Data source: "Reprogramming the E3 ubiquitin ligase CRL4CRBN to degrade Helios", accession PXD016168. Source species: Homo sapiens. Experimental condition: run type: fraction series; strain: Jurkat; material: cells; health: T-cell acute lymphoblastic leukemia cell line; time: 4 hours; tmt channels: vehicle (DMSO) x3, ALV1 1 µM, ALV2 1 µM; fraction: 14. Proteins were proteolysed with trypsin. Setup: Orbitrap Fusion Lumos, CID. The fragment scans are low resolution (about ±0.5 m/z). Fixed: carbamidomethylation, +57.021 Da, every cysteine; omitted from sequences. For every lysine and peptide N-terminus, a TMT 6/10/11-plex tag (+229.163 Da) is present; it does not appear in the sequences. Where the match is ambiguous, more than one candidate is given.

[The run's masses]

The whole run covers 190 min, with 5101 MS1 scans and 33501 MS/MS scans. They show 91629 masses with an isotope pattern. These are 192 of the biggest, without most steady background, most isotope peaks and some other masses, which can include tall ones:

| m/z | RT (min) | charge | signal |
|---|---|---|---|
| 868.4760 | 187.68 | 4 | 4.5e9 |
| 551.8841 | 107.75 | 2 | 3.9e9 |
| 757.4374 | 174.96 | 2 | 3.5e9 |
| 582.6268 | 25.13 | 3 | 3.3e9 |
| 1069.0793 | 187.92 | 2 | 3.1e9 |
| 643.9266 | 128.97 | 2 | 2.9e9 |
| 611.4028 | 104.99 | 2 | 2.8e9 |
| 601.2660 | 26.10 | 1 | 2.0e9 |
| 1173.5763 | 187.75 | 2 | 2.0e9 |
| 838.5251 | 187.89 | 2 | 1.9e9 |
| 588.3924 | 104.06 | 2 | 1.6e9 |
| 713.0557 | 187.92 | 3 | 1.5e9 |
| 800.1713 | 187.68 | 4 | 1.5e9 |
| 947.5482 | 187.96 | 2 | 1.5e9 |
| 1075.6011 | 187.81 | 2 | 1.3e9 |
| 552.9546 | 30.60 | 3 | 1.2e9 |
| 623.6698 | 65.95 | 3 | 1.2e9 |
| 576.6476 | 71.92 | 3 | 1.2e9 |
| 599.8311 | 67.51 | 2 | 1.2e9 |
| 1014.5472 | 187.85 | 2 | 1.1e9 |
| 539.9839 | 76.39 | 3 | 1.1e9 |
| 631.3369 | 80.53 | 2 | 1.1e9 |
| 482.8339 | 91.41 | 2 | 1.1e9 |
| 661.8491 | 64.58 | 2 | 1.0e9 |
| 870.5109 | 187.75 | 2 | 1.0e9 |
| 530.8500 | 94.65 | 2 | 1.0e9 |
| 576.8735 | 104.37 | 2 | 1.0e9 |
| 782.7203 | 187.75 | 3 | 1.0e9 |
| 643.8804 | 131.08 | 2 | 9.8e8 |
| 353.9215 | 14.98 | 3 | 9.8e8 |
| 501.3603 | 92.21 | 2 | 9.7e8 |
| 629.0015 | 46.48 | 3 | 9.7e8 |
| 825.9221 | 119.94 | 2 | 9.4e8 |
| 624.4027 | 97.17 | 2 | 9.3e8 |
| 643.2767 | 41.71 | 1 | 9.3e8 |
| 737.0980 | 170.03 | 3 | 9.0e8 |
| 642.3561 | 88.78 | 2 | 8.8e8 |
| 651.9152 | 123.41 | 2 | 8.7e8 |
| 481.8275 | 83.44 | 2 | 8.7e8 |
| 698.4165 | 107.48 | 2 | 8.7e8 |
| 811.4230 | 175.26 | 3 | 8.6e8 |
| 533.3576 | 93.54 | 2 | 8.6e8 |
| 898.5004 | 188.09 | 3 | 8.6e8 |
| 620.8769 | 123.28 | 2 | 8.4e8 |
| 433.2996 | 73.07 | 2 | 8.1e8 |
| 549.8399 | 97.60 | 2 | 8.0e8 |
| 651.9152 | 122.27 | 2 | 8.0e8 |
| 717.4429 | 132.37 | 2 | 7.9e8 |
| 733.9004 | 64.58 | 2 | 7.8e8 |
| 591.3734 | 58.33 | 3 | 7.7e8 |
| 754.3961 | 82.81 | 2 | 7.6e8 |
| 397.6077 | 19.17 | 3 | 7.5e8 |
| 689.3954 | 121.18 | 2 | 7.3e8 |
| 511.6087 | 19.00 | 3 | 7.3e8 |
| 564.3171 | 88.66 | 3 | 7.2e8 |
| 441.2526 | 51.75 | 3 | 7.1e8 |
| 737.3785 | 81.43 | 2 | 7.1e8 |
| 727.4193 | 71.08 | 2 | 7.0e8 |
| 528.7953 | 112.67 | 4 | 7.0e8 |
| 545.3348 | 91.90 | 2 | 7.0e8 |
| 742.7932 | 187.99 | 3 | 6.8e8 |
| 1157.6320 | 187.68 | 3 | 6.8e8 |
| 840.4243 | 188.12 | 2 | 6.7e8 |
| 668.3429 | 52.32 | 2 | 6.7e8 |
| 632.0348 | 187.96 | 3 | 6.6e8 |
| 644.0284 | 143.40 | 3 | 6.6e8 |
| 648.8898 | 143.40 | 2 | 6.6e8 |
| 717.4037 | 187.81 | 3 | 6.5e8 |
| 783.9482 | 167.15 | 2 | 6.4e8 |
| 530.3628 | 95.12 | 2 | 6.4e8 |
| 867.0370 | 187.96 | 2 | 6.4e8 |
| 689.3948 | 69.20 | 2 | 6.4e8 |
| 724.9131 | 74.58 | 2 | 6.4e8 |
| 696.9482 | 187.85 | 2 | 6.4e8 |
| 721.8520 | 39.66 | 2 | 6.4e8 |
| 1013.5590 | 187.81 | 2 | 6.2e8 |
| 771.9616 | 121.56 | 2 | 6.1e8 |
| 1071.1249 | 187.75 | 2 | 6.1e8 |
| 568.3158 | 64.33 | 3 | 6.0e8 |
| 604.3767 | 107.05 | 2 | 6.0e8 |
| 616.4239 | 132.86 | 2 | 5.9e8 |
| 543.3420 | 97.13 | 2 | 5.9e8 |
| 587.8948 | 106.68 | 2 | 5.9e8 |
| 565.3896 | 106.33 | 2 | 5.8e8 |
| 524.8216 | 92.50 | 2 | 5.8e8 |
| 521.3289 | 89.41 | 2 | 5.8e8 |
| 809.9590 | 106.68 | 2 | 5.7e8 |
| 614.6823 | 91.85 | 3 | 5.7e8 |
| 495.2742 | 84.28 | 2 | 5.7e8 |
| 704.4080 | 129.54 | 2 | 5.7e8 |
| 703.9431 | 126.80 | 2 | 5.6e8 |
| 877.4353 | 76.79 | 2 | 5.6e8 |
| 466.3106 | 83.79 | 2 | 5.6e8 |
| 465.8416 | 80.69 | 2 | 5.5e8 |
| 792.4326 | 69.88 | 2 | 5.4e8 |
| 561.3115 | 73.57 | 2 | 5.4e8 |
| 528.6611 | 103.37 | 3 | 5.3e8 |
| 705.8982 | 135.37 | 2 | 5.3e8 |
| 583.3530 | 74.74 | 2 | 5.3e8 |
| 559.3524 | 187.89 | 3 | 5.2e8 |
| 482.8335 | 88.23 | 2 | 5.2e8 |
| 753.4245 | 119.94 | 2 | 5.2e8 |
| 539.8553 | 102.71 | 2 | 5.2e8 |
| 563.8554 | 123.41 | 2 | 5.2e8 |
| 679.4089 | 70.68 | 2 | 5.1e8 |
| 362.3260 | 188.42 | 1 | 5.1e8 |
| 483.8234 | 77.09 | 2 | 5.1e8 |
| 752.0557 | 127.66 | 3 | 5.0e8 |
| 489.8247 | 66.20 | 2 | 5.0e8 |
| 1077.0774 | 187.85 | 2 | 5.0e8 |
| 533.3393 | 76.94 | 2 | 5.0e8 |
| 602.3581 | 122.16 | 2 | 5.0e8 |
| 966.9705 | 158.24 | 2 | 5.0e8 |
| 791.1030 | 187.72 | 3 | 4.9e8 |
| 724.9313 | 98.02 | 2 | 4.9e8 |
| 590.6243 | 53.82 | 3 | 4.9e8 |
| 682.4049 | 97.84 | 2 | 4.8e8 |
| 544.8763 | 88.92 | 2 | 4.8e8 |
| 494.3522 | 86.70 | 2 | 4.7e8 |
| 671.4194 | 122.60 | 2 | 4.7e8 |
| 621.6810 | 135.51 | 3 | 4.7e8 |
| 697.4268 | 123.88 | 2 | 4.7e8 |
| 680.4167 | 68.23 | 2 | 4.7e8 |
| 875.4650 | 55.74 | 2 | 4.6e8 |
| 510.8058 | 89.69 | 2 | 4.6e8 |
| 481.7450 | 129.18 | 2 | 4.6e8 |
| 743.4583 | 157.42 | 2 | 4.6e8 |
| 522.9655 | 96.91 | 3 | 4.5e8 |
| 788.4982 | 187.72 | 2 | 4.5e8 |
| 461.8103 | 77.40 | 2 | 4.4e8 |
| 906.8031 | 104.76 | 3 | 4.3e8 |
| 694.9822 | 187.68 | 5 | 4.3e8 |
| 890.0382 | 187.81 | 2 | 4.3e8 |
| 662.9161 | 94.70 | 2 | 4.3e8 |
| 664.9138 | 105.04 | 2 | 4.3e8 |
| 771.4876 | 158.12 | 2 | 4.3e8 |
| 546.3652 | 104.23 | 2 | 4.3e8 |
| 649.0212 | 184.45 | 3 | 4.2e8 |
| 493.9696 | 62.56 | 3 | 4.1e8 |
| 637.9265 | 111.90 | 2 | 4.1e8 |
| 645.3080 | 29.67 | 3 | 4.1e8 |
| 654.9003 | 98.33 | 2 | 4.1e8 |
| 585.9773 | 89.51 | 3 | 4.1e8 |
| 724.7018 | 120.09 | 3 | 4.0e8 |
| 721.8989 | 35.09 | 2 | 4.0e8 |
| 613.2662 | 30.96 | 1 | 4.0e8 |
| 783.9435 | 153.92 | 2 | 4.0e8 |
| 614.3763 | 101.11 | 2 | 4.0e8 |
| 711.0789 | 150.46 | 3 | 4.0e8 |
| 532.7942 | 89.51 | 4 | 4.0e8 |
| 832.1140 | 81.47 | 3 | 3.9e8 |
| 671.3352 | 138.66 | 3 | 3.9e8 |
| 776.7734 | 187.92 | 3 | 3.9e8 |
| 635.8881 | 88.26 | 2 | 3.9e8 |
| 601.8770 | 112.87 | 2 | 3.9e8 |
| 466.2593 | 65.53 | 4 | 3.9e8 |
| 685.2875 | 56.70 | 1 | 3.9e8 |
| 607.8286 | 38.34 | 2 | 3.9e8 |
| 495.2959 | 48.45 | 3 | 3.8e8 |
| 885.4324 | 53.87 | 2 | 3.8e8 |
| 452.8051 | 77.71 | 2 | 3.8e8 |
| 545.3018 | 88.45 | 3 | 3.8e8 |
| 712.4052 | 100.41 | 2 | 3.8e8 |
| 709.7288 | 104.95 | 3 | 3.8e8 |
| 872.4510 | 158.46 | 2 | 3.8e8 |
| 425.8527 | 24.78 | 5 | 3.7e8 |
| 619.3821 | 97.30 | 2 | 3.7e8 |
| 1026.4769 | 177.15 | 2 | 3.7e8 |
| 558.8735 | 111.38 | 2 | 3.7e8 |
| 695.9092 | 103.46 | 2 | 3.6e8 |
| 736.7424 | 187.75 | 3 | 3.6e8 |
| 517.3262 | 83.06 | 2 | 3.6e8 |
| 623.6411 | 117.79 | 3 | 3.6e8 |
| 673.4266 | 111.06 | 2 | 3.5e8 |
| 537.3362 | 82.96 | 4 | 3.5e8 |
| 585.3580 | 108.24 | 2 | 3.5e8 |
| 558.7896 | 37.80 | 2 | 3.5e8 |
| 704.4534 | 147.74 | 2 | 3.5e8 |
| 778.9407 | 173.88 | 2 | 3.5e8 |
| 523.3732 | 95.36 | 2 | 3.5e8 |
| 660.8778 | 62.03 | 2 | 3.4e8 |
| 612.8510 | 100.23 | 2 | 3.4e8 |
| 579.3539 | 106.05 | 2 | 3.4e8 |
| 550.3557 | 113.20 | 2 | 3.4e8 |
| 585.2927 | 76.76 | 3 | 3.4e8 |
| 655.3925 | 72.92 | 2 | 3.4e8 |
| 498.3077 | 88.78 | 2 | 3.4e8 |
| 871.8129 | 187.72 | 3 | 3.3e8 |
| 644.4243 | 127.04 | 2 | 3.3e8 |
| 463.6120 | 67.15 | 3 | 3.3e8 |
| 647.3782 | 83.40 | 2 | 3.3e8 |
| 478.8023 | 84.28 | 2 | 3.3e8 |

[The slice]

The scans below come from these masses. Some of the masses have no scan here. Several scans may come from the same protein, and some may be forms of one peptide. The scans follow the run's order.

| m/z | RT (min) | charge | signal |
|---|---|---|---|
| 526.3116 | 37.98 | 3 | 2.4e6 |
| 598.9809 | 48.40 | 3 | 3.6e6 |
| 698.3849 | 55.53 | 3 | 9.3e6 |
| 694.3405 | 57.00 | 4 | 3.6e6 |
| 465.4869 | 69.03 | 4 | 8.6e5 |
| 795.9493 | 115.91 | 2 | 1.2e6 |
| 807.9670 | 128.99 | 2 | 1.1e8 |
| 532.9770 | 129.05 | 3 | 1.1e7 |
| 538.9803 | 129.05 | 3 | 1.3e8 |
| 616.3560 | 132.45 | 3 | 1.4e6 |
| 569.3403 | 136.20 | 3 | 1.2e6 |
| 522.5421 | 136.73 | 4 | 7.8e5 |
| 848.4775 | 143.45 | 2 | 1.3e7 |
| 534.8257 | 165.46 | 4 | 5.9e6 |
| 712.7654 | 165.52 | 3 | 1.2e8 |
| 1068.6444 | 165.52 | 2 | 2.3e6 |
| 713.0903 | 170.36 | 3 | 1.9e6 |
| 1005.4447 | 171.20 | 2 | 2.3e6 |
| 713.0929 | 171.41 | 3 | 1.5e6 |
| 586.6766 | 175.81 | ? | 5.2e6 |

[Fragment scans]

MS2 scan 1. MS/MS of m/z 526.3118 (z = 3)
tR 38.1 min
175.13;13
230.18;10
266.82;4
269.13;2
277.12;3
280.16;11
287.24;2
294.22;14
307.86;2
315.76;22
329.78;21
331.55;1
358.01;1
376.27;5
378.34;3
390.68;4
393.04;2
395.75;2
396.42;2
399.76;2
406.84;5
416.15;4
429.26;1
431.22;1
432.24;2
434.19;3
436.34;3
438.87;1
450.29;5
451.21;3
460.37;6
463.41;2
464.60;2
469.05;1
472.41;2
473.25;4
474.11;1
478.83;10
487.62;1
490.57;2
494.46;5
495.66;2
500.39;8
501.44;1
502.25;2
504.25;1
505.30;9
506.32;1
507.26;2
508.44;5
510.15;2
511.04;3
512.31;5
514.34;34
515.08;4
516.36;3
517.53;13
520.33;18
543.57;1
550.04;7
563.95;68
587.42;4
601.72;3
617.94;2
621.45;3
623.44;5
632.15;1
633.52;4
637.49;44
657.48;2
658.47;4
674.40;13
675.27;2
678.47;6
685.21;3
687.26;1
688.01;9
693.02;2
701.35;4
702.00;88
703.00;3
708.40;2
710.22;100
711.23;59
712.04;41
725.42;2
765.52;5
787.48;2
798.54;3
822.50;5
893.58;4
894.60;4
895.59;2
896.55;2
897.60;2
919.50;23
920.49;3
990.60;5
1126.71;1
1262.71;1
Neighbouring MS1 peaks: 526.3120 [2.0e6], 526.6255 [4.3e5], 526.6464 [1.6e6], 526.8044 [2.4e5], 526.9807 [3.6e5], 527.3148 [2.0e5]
ID: KAPGSGAVFER
Assignment confidence: 0.99
Alternatives: -
Protein: Centrosomal protein of 85 kDa (CEP85, Q6P2H3)
Peak annotations:
- 175.13: y1
- 294.22: b1++
- 329.78: b2++
- 378.34: b3++
- 406.84: b4++
- 434.19: y3-NH3
- 450.29: b5++
- 460.37: y9++
- 478.83: b6++
- 505.30: b7-H2O++
- 514.34: b7++
- 520.33: precursor-H2O+++
- 563.95: b8++
- 587.42: b1
- 621.45: y5
- 637.49: b9++
- 658.47: b2
- 678.47: y6
- 702.00: b10++
- 765.52: y7
- 822.50: y8
- 919.50: y9
- 920.49: y9 isotope
- 990.60: y10

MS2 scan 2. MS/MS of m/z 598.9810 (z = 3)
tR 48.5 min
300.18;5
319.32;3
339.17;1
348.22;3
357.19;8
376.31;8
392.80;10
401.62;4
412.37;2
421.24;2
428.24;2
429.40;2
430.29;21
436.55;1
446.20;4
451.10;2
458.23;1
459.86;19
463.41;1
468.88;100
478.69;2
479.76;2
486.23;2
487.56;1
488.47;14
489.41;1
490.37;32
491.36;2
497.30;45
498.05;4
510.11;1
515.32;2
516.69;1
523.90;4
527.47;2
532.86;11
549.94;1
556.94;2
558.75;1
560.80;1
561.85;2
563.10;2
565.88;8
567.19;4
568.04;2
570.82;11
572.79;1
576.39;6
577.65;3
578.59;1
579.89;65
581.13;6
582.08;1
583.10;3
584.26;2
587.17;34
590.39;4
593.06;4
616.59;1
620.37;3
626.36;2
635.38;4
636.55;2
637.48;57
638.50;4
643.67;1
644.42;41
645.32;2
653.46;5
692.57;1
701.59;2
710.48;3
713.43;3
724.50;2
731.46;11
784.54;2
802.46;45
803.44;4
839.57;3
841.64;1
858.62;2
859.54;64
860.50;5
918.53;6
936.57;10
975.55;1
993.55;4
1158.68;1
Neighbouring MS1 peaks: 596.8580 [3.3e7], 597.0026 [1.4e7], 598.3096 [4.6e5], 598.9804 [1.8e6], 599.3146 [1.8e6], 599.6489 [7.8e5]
ID: DTPTSAGPN(+0.98)SFNK
Assignment confidence: 0.98
Alternatives: -
Protein: PEST proteolytic signal-containing nuclear protein (PCNP, Q8WW12)
Peak annotations:
- 319.32: y3++
- 376.31: y1
- 392.80: b6-H2O++
- 421.24: b7-H2O++
- 430.29: b7++
- 459.86: y6-H2O++
- 468.88: y6++
- 488.47: y7-H2O++
- 490.37: y2
- 491.36: y2 isotope
- 497.30: y7++
- 515.32: a3
- 532.86: y8++
- 570.82: b10-H2O++
- 576.39: y9++
- 579.89: b10++
- 637.48: y3
- 638.50: y3 isotope
- 644.42: b4
- 645.32: b4 isotope
- 653.46: b11++
- 710.48: b12++
- 713.43: b5-H2O
- 724.50: y4
- 731.46: b5
- 802.46: b6
- 803.44: b6 isotope
- 839.57: y5
- 859.54: b7
- 860.50: b7 isotope
- 918.53: y6-H2O
- 936.57: y6
- 993.55: y7

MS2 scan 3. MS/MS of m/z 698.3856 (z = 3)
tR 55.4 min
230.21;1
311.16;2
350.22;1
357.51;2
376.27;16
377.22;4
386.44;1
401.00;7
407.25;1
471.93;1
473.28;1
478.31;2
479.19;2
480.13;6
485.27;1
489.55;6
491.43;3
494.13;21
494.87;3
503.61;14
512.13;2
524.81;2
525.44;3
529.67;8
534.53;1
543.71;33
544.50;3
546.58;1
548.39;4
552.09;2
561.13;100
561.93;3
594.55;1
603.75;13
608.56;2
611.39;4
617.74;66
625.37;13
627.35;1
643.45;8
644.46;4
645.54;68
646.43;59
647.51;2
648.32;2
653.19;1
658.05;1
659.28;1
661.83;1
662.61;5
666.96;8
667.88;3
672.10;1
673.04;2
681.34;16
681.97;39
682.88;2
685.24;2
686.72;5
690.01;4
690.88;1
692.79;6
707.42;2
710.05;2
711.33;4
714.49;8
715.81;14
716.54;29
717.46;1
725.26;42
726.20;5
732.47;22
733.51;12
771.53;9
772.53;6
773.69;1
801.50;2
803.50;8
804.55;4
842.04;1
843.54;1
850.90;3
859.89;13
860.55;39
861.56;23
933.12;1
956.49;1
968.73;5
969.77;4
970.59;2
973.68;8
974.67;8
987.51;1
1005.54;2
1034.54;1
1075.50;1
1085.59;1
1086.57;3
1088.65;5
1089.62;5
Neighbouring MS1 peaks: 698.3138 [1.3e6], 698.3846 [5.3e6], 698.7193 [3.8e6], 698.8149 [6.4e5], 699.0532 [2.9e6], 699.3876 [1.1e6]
ID: GVSAVAGPHDIGASPGDK
Assignment confidence: 0.99
Alternatives: -
Protein: DIS3-like exonuclease 2 (DIS3L2, Q8IYB7)
Peak annotations:
- 376.27: y1
- 377.22: y1 isotope
- 491.43: y2
- 503.61: b9++
- 548.39: y3
- 561.13: b10++
- 617.74: b11++
- 625.37: b5-H2O
- 643.45: b5
- 644.46: b5 isotope
- 645.54: y4
- 681.34: b13++ or y12-H2O++
- 725.26: b14++
- 732.47: y5
- 733.51: y5 isotope
- 771.53: b7
- 772.53: b7 isotope
- 803.50: y6
- 804.55: y6 isotope
- 859.89: b17++
- 860.55: y7
- 861.56: y7 isotope
- 973.68: y8
- 1088.65: y9

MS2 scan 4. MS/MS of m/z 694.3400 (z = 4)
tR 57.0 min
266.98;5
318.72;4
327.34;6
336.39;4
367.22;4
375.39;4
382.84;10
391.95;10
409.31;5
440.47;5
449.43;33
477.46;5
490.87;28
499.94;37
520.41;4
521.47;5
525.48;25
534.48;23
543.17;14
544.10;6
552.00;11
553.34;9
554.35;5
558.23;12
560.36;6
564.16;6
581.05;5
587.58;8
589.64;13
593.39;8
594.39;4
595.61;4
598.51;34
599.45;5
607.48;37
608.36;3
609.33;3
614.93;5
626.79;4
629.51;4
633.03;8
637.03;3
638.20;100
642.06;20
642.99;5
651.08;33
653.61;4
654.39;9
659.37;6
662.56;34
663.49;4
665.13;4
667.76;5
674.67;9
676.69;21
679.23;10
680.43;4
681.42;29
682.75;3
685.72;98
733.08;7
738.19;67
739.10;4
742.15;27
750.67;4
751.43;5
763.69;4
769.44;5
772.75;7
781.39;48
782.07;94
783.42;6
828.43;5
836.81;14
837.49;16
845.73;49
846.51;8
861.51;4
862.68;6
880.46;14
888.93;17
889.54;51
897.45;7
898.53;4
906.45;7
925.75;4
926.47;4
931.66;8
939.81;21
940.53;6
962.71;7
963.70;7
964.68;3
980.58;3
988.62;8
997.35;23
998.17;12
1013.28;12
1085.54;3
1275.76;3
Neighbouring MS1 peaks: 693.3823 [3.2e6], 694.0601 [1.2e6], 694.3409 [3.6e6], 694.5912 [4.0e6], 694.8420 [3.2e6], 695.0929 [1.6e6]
ID: HGETQDTSQSSLPGTLHCYTGIR
Assignment confidence: 0.99
Alternatives: -
Protein: Little elongation complex subunit 1 (ICE1, Q9Y2F5)
Peak annotations:
- 367.22: b1
- 391.95: b5++
- 449.43: b6++
- 499.94: b7++
- 543.17: b8++
- 553.34: b3
- 589.64: y10++
- 607.48: b9++
- 609.33: y5
- 638.20: y11++
- 651.08: b10++
- 654.39: b4
- 738.19: y13++
- 769.44: y6
- 781.39: y14++
- 845.73: y15++
- 888.93: y16++
- 897.45: b6
- 898.53: b6 isotope
- 906.45: y7
- 939.81: y17++
- 997.35: y18++
- 1085.54: b8

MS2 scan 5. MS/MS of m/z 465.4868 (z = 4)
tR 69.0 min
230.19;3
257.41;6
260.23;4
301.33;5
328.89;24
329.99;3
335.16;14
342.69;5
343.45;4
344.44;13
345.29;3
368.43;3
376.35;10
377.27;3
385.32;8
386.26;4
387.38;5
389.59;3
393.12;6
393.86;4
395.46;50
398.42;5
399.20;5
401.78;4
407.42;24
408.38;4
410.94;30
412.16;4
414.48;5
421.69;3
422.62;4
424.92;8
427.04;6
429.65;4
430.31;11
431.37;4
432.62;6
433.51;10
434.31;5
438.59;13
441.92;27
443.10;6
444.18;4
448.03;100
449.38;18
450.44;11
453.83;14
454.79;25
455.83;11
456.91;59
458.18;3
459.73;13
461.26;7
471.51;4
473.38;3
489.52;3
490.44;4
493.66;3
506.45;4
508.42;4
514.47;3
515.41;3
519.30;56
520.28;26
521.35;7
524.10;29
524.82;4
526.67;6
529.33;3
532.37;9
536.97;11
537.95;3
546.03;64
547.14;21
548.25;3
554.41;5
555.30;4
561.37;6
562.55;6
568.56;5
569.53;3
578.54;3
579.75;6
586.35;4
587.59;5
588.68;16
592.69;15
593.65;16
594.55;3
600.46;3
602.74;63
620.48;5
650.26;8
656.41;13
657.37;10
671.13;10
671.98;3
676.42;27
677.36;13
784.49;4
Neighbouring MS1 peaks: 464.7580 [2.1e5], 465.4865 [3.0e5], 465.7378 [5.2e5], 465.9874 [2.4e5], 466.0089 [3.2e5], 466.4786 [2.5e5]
ID: ISMDHNYIHALCR
Assignment confidence: 0.99
Alternatives: -
Protein: Little elongation complex subunit 1 (ICE1, Q9Y2F5)
Peak annotations:
- 328.89: y5++
- 335.16: y2
- 385.32: y6++
- 395.46: y9+++
- 407.42: b5++
- 430.31: b2
- 431.37: b2 isotope
- 448.03: b9+++ or y3
- 519.30: y4
- 520.28: y4 isotope
- 524.10: y8++
- 536.97: b7-H2O++
- 546.03: b7++
- 561.37: b3
- 602.74: b8++
- 656.41: y5
- 671.13: b9++
- 676.42: b4
- 677.36: b4 isotope

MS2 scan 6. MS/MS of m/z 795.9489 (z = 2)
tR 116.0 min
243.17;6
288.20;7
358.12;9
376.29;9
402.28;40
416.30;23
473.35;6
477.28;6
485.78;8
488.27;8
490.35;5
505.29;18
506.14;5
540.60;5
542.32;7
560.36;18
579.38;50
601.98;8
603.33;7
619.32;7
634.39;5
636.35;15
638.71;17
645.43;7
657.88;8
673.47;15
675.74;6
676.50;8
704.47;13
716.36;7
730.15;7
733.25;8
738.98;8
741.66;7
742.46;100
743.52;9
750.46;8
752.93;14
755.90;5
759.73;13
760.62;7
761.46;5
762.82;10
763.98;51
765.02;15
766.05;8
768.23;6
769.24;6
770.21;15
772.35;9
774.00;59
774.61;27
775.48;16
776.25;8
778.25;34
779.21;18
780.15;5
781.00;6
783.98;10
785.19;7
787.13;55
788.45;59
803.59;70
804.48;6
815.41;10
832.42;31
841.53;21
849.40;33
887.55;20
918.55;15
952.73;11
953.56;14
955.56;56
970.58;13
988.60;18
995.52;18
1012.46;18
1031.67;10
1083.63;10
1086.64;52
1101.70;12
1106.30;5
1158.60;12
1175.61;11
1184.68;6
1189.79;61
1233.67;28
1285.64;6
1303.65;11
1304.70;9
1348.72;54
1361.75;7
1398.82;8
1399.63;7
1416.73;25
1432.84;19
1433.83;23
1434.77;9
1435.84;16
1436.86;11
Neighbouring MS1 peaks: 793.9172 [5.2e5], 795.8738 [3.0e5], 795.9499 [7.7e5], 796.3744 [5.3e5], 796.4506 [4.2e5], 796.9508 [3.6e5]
ID: GDGTLDVTITTLR
Assignment confidence: 0.99
Alternatives: -
Protein: Leucine-rich repeat and fibronectin type III domain-containing protein 1 (LRFN1, Q9P244)
Peak annotations:
- 288.20: y2
- 402.28: b2
- 473.35: y4-NH3
- 490.35: y4
- 542.32: b4-H2O
- 560.36: b4
- 603.33: y5
- 645.43: a5
- 673.47: b5
- 704.47: y6
- 787.13: precursor-H2O++
- 788.45: b6
- 803.59: y7
- 804.48: y7 isotope
- 887.55: b7
- 918.55: y8
- 970.58: b8-H2O
- 988.60: b8
- 1031.67: y9
- 1083.63: b9-H2O
- 1101.70: b9
- 1184.68: b10-H2O
- 1189.79: y11
- 1303.65: b11
- 1398.82: b12-H2O
- 1399.63: b12-H2O isotope
- 1416.73: b12

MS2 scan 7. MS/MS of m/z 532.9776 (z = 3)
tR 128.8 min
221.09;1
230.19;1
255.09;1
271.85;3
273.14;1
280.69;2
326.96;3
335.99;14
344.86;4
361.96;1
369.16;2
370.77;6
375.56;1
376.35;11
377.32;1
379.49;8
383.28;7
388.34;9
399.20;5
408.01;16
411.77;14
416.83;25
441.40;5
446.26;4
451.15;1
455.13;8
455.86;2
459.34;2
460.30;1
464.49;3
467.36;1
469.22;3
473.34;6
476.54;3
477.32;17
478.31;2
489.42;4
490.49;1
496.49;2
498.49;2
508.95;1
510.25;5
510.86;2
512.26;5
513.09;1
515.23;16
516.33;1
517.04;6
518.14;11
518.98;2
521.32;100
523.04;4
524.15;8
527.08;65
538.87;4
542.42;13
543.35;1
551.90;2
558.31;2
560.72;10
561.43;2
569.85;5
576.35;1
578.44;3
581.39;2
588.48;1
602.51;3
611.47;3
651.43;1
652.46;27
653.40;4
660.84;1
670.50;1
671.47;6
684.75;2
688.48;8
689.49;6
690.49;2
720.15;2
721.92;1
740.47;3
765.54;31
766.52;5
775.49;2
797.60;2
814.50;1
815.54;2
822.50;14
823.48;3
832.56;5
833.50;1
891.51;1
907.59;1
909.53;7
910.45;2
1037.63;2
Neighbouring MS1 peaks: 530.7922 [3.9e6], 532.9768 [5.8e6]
ID: FGFAIGSQTT(-18.01)K
Assignment confidence: 0.50
Alternatives: FGFAIGSQT(-18.01)TK (confidence 0.40)
These differ only in where the modification sits.
Protein: PEST proteolytic signal-containing nuclear protein (PCNP, Q8WW12)
Peak annotations (first sequence):
- 376.35: y1
- 383.28: b5++
- 388.34: y5++
- 408.01: y6-H2O++
- 411.77: b6++
- 416.83: y6++
- 441.40: y2-H2O
- 473.34: y7++
- 527.08: precursor-H2O+++
- 542.42: y3-H2O
- 543.35: y3-H2O isotope
- 569.85: b9++
- 581.39: b3
- 652.46: b4
- 653.40: b4 isotope
- 671.47: y4-NH3
- 688.48: y4
- 765.54: b5
- 766.52: b5 isotope
- 822.50: b6
- 823.48: b6 isotope
- 832.56: y6
- 833.50: y6 isotope
- 909.53: b7
- 910.45: b7 isotope

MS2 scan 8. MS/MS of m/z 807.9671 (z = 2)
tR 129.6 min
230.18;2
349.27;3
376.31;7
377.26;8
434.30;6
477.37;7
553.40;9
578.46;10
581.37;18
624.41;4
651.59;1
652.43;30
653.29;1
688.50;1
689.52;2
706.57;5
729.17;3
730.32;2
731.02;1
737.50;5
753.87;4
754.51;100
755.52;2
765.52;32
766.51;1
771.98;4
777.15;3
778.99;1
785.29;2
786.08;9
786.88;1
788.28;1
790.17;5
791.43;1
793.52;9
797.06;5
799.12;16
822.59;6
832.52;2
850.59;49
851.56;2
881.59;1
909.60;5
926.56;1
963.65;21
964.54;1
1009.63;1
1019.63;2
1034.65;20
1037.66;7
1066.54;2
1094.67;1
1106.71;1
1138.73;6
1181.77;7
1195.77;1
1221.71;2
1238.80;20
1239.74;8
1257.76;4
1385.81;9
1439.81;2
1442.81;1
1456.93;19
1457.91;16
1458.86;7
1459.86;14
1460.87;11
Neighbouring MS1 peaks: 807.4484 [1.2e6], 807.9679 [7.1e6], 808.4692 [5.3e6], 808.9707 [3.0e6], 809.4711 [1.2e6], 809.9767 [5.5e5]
ID: FGFAIGSQTTK
Assignment confidence: 0.99
Alternatives: -
Protein: PEST proteolytic signal-containing nuclear protein (PCNP, Q8WW12)
Peak annotations:
- 349.27: a1
- 376.31: y1
- 377.26: b1
- 434.30: b2
- 477.37: y2
- 553.40: a3
- 578.46: y3
- 581.37: b3
- 624.41: a4
- 652.43: b4
- 653.29: b4 isotope
- 706.57: y4
- 737.50: a5
- 765.52: b5
- 766.51: b5 isotope
- 793.52: y5
- 799.12: precursor-H2O++
- 822.59: b6
- 850.59: y6
- 851.56: y6 isotope
- 909.60: b7
- 963.65: y7
- 964.54: y7 isotope
- 1019.63: b8-H2O
- 1034.65: y8
- 1037.66: b8
- 1138.73: b9
- 1181.77: y9
- 1238.80: y10
- 1239.74: b10

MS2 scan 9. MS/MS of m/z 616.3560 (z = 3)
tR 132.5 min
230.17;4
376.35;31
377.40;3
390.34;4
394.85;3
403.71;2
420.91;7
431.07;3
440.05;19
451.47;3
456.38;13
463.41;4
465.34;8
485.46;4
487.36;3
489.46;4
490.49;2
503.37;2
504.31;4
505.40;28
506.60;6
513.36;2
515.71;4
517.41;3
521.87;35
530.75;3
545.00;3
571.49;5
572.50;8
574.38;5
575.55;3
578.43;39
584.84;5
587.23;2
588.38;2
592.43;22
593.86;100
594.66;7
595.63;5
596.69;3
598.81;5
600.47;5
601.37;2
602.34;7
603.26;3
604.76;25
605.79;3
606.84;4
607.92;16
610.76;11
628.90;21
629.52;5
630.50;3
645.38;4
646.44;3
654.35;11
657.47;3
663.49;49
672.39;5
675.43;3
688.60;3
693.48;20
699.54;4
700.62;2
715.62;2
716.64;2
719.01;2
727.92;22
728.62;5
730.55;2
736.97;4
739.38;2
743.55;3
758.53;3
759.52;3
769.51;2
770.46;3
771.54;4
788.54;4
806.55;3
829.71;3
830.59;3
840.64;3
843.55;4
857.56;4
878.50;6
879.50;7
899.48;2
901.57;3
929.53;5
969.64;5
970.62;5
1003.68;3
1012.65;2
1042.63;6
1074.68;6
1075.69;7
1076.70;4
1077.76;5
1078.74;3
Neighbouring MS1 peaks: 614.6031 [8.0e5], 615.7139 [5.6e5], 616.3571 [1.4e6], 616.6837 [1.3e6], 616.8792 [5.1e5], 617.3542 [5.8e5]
ID: no confident match

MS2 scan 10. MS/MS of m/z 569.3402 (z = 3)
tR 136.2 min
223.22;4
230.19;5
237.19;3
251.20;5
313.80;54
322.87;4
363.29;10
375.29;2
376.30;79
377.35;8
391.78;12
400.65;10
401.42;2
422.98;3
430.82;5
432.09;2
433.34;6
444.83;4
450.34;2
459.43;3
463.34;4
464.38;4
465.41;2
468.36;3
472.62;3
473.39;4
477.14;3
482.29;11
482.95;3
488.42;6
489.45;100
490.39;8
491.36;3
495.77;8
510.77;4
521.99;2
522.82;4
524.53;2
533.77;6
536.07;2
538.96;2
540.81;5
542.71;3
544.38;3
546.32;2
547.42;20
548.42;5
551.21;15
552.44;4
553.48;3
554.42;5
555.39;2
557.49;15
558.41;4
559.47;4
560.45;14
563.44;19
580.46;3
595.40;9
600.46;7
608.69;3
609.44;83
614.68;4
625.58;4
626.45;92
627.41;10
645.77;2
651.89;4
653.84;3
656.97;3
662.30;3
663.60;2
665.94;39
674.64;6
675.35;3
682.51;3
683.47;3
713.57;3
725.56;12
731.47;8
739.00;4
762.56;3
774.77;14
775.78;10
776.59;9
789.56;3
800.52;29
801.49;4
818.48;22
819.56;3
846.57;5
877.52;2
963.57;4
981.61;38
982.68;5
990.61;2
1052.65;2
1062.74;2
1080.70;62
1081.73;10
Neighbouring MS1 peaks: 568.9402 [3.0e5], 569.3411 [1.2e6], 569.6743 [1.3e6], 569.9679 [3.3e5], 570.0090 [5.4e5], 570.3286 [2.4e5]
ID: GIFPSSYVHLK
Assignment confidence: 0.99
Alternatives: -
Protein: Dedicator of cytokinesis protein 4 (DOCK4, Q8N1I0)
Peak annotations:
- 313.80: y3++
- 363.29: y4++
- 376.30: y1
- 377.35: y1 isotope
- 444.83: y5++
- 482.29: b7-H2O++
- 489.45: y2
- 490.39: y2 isotope
- 547.42: b3
- 548.42: b3 isotope
- 563.44: precursor-H2O+++
- 580.46: y8++
- 609.44: b9++
- 626.45: y3
- 627.41: y3 isotope
- 665.94: b10++
- 725.56: y4
- 731.47: b5
- 800.52: b6-H2O
- 801.49: b6-H2O isotope
- 818.48: b6
- 819.56: b6 isotope
- 981.61: b7
- 982.68: b7 isotope
- 1080.70: b8
- 1081.73: b8 isotope

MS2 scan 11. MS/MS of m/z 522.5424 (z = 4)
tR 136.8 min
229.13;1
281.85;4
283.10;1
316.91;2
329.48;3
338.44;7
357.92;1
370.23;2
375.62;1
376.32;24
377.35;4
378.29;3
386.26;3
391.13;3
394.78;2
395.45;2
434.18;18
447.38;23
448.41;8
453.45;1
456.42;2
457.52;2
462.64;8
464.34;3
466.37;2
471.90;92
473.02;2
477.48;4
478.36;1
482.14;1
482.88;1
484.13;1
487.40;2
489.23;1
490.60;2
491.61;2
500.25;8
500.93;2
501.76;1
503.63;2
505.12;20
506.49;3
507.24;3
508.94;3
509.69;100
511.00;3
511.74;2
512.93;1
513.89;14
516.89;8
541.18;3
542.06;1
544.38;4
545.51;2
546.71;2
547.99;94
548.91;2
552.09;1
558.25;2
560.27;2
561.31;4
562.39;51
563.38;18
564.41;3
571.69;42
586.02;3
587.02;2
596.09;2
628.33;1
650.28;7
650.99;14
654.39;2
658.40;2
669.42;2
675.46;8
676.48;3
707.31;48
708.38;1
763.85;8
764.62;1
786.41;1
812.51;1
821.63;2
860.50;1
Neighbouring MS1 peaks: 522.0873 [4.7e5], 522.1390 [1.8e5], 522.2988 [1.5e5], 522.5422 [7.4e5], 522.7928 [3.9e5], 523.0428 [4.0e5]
ID: none found

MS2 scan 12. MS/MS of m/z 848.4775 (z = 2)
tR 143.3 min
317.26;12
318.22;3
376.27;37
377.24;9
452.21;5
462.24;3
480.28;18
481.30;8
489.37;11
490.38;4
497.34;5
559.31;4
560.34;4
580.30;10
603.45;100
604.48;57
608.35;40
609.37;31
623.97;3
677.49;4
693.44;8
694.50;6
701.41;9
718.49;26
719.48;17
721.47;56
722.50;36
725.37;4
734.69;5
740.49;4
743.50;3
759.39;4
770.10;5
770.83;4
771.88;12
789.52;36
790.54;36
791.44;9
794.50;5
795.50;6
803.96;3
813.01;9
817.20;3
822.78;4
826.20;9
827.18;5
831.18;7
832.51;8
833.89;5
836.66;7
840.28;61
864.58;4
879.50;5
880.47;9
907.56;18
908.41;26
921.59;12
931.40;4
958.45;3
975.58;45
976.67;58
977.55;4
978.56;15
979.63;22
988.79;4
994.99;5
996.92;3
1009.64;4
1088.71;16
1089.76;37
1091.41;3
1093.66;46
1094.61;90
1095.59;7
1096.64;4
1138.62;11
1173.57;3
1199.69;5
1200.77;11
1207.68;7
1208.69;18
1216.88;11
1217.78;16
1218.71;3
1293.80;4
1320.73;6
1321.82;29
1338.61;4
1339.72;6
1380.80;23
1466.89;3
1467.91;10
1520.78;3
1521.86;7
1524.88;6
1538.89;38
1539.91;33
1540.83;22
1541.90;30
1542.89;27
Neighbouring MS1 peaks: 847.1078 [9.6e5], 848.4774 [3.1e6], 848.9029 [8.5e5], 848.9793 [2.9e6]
ID: SYQLWADNLK
Assignment confidence: 0.99
Alternatives: -
Protein: DENN domain-containing protein 1C (DENND1C, Q8IV53)
Peak annotations:
- 317.26: b1
- 376.27: y1
- 377.24: y1 isotope
- 462.24: b2-H2O
- 480.28: b2
- 489.37: y2
- 490.38: y2 isotope
- 580.30: a3
- 603.45: y3
- 608.35: b3
- 693.44: a4
- 701.41: y4-NH3
- 718.49: y4
- 721.47: b4
- 789.52: y5
- 879.50: a5
- 907.56: b5
- 975.58: y6
- 978.56: b6
- 1088.71: y7
- 1093.66: b7
- 1199.69: y8-NH3
- 1207.68: b8
- 1216.88: y8
- 1320.73: b9

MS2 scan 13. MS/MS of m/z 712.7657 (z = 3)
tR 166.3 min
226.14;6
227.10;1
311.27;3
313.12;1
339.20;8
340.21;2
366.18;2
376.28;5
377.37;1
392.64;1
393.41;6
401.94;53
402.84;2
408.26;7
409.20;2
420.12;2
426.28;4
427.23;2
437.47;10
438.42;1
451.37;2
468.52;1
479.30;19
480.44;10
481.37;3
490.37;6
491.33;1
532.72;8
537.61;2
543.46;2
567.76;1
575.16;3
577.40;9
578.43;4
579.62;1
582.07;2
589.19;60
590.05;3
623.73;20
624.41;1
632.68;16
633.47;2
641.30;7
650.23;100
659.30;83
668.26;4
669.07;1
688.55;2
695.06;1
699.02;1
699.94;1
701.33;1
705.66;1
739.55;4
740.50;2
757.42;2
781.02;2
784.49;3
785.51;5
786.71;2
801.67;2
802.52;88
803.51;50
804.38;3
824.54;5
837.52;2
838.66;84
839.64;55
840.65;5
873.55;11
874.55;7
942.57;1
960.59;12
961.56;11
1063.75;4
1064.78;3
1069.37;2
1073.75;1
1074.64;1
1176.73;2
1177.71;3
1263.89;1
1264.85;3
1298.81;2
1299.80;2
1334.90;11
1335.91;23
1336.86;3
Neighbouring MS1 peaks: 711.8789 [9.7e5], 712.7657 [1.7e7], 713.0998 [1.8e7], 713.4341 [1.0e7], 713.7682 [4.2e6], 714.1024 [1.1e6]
ID: LLSPVVPQISAPQSNK
Assignment confidence: 0.99
Alternatives: -
Protein: Nuclear pore complex protein Nup93 (NUP93, Q8N1F7)
Peak annotations:
- 376.28: y1
- 377.37: y1 isotope
- 401.94: y5++
- 437.47: y6++
- 490.37: y2
- 491.33: y2 isotope
- 537.61: y8++
- 577.40: y3
- 578.43: y3 isotope
- 589.19: b9++
- 623.73: b10-H2O++
- 632.68: b10++
- 650.23: y10++
- 659.30: b11-H2O++
- 739.55: b5
- 740.50: b5 isotope
- 784.49: y5-H2O
- 785.51: y5-NH3
- 802.52: y5
- 803.51: y5 isotope
- 838.66: b6
- 839.64: b6 isotope
- 873.55: y6
- 874.55: y6 isotope
- 960.59: y7
- 1063.75: b8
- 1064.78: b8 isotope
- 1176.73: b9
- 1263.89: b10
- 1298.81: y10
- 1334.90: b11

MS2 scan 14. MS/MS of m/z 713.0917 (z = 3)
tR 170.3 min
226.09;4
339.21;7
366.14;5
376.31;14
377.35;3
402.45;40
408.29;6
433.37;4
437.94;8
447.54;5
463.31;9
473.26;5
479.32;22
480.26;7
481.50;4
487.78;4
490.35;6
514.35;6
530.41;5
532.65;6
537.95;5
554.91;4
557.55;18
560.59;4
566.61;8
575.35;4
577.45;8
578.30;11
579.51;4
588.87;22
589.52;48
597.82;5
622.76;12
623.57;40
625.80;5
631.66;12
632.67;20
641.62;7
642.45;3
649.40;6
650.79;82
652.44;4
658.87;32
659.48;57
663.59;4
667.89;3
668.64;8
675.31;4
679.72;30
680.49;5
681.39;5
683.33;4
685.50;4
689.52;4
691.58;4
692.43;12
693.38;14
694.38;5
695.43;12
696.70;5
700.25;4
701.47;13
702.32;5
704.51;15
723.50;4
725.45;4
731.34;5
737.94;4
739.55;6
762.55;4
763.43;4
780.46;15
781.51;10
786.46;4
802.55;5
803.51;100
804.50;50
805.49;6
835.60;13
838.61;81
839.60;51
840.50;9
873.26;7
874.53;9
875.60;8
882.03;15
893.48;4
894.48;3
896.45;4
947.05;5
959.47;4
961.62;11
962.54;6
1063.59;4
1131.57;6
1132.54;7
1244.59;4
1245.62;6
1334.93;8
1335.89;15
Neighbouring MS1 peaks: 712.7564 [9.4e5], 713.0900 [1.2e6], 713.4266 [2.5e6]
Relative to scan 13, this peptide measures about 0.98 Da heavier. The peaks in common include that scan's b5, b6, b8, b9++, b10++, b11, y1 and y8++.
ID: LLSPVVPQISAPQSN(+0.98)K
Assignment confidence: 0.60
Alternatives: LLSPVVPQISAPQ(+0.98)SNK (confidence 0.15)
These differ only in where the modification sits.
Protein: Nuclear pore complex protein Nup93 (NUP93, Q8N1F7), if the peptide is right
Peak annotations (first sequence):
- 376.31: y1
- 377.35: y1 isotope
- 402.45: y5++
- 537.95: y8++
- 578.30: y3
- 588.87: b9++
- 623.57: b10-H2O++
- 632.67: b10++
- 650.79: y10++
- 658.87: b11-H2O++
- 739.55: b5
- 780.46: b13++
- 803.51: y5
- 804.50: y5 isotope
- 838.61: b6
- 839.60: b6 isotope
- 874.53: y6
- 961.62: y7
- 962.54: y7 isotope
- 1063.59: b8
- 1334.93: b11

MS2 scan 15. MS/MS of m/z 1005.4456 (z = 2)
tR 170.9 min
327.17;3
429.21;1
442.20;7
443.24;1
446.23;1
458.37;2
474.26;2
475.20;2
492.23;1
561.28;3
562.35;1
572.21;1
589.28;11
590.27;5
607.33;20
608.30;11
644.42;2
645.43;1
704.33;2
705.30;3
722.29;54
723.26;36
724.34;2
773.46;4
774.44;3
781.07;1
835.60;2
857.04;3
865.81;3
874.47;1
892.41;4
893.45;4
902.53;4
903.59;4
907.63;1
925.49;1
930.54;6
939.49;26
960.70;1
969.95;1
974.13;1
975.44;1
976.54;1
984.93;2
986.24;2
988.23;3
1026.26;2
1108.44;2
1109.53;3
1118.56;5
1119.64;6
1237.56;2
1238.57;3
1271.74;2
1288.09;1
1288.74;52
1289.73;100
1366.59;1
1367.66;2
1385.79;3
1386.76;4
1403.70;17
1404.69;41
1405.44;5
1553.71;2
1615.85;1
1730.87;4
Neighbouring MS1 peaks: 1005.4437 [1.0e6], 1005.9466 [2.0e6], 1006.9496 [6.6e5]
ID: unidentified

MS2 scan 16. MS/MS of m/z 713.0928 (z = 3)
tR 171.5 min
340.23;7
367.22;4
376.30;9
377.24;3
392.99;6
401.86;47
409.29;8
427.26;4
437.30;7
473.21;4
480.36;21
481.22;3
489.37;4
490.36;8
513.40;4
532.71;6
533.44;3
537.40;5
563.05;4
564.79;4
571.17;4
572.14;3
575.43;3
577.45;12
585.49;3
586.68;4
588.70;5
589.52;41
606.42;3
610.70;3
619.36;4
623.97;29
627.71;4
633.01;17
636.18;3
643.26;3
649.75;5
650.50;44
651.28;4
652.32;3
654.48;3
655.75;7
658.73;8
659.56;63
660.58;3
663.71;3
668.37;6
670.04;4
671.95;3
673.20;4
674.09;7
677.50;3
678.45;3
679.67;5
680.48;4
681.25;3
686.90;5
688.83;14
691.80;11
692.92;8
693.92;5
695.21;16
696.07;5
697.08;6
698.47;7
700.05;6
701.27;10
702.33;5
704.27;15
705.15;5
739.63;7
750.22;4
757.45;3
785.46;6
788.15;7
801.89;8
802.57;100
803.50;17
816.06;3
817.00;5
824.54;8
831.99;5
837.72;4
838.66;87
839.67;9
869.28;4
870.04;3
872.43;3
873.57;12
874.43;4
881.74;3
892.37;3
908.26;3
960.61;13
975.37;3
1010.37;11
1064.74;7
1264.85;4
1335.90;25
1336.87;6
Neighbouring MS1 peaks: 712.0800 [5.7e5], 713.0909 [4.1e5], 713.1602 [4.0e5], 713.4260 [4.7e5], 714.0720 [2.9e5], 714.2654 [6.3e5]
Compared with scan 13, this peptide measures about 0.98 Da heavier. The peaks in common include scan 13's y2, y3, y5, y5++, y6, y7, y8++ and y10++.
ID: LLSPVVPQ(+0.98)ISAPQSNK
Assignment confidence: 0.98
Alternatives: -
Protein: Nuclear pore complex protein Nup93 (NUP93, Q8N1F7)
Peak annotations:
- 376.30: y1
- 377.24: y1 isotope
- 401.86: y5++
- 490.36: y2
- 537.40: y8++
- 577.45: y3
- 589.52: b9++
- 623.97: b10-H2O++
- 633.01: b10++
- 650.50: y10++
- 659.56: b11-H2O++
- 700.05: y11++
- 739.63: b5
- 802.57: y5
- 803.50: y5 isotope
- 824.54: b14++
- 838.66: b6
- 839.67: b6 isotope
- 873.57: y6
- 874.43: y6 isotope
- 960.61: y7
- 1064.74: b8
- 1264.85: b10
- 1335.90: b11
- 1336.87: b11 isotope

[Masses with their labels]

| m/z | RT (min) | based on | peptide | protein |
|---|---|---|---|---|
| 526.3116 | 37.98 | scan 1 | KAPGSGAVFER | CEP85 |
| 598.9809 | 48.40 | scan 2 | DTPTSAGPN(+0.98)SFNK | PCNP |
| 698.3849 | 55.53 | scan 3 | GVSAVAGPHDIGASPGDK | DIS3L2 |
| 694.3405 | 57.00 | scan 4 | HGETQDTSQSSLPGTLHCYTGIR | ICE1 |
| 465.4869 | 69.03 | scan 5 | ISMDHNYIHALCR | ICE1 |
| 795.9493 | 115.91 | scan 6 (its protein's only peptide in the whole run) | GDGTLDVTITTLR | LRFN1 (rests on one peptide) |
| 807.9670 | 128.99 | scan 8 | FGFAIGSQTTK | PCNP |
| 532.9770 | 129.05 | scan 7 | FGFAIGSQTT(-18.01)K (site uncertain) | PCNP |
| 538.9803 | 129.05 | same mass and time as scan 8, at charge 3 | FGFAIGSQTTK | PCNP |
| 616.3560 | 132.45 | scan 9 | unknown | - |
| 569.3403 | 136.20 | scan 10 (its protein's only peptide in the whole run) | GIFPSSYVHLK | DOCK4 (rests on one peptide) |
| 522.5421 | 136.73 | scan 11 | unknown | - |
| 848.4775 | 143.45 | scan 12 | SYQLWADNLK | DENND1C |
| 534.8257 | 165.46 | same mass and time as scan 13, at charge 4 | LLSPVVPQISAPQSNK | NUP93 |
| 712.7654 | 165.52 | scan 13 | LLSPVVPQISAPQSNK | NUP93 |
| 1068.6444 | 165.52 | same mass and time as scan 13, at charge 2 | LLSPVVPQISAPQSNK | NUP93 |
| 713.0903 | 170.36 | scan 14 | LLSPVVPQISAPQSN(+0.98)K (uncertain) | NUP93, if the peptide is right |
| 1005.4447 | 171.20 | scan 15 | unknown | - |
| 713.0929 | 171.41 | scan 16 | LLSPVVPQ(+0.98)ISAPQSNK | NUP93 |
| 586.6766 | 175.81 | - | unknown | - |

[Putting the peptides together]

- Scans 2, 7 and 8: 2 peptides of PEST proteolytic signal-containing nuclear protein (PCNP, Q8WW12). These scans cover residues 71-81 and 138-150 of its 178 residues.
- Scans 4 and 5: 2 peptides of Little elongation complex subunit 1 (ICE1, Q9Y2F5). These scans cover residues 1079-1101 and 1983-1995 of its 2266 residues.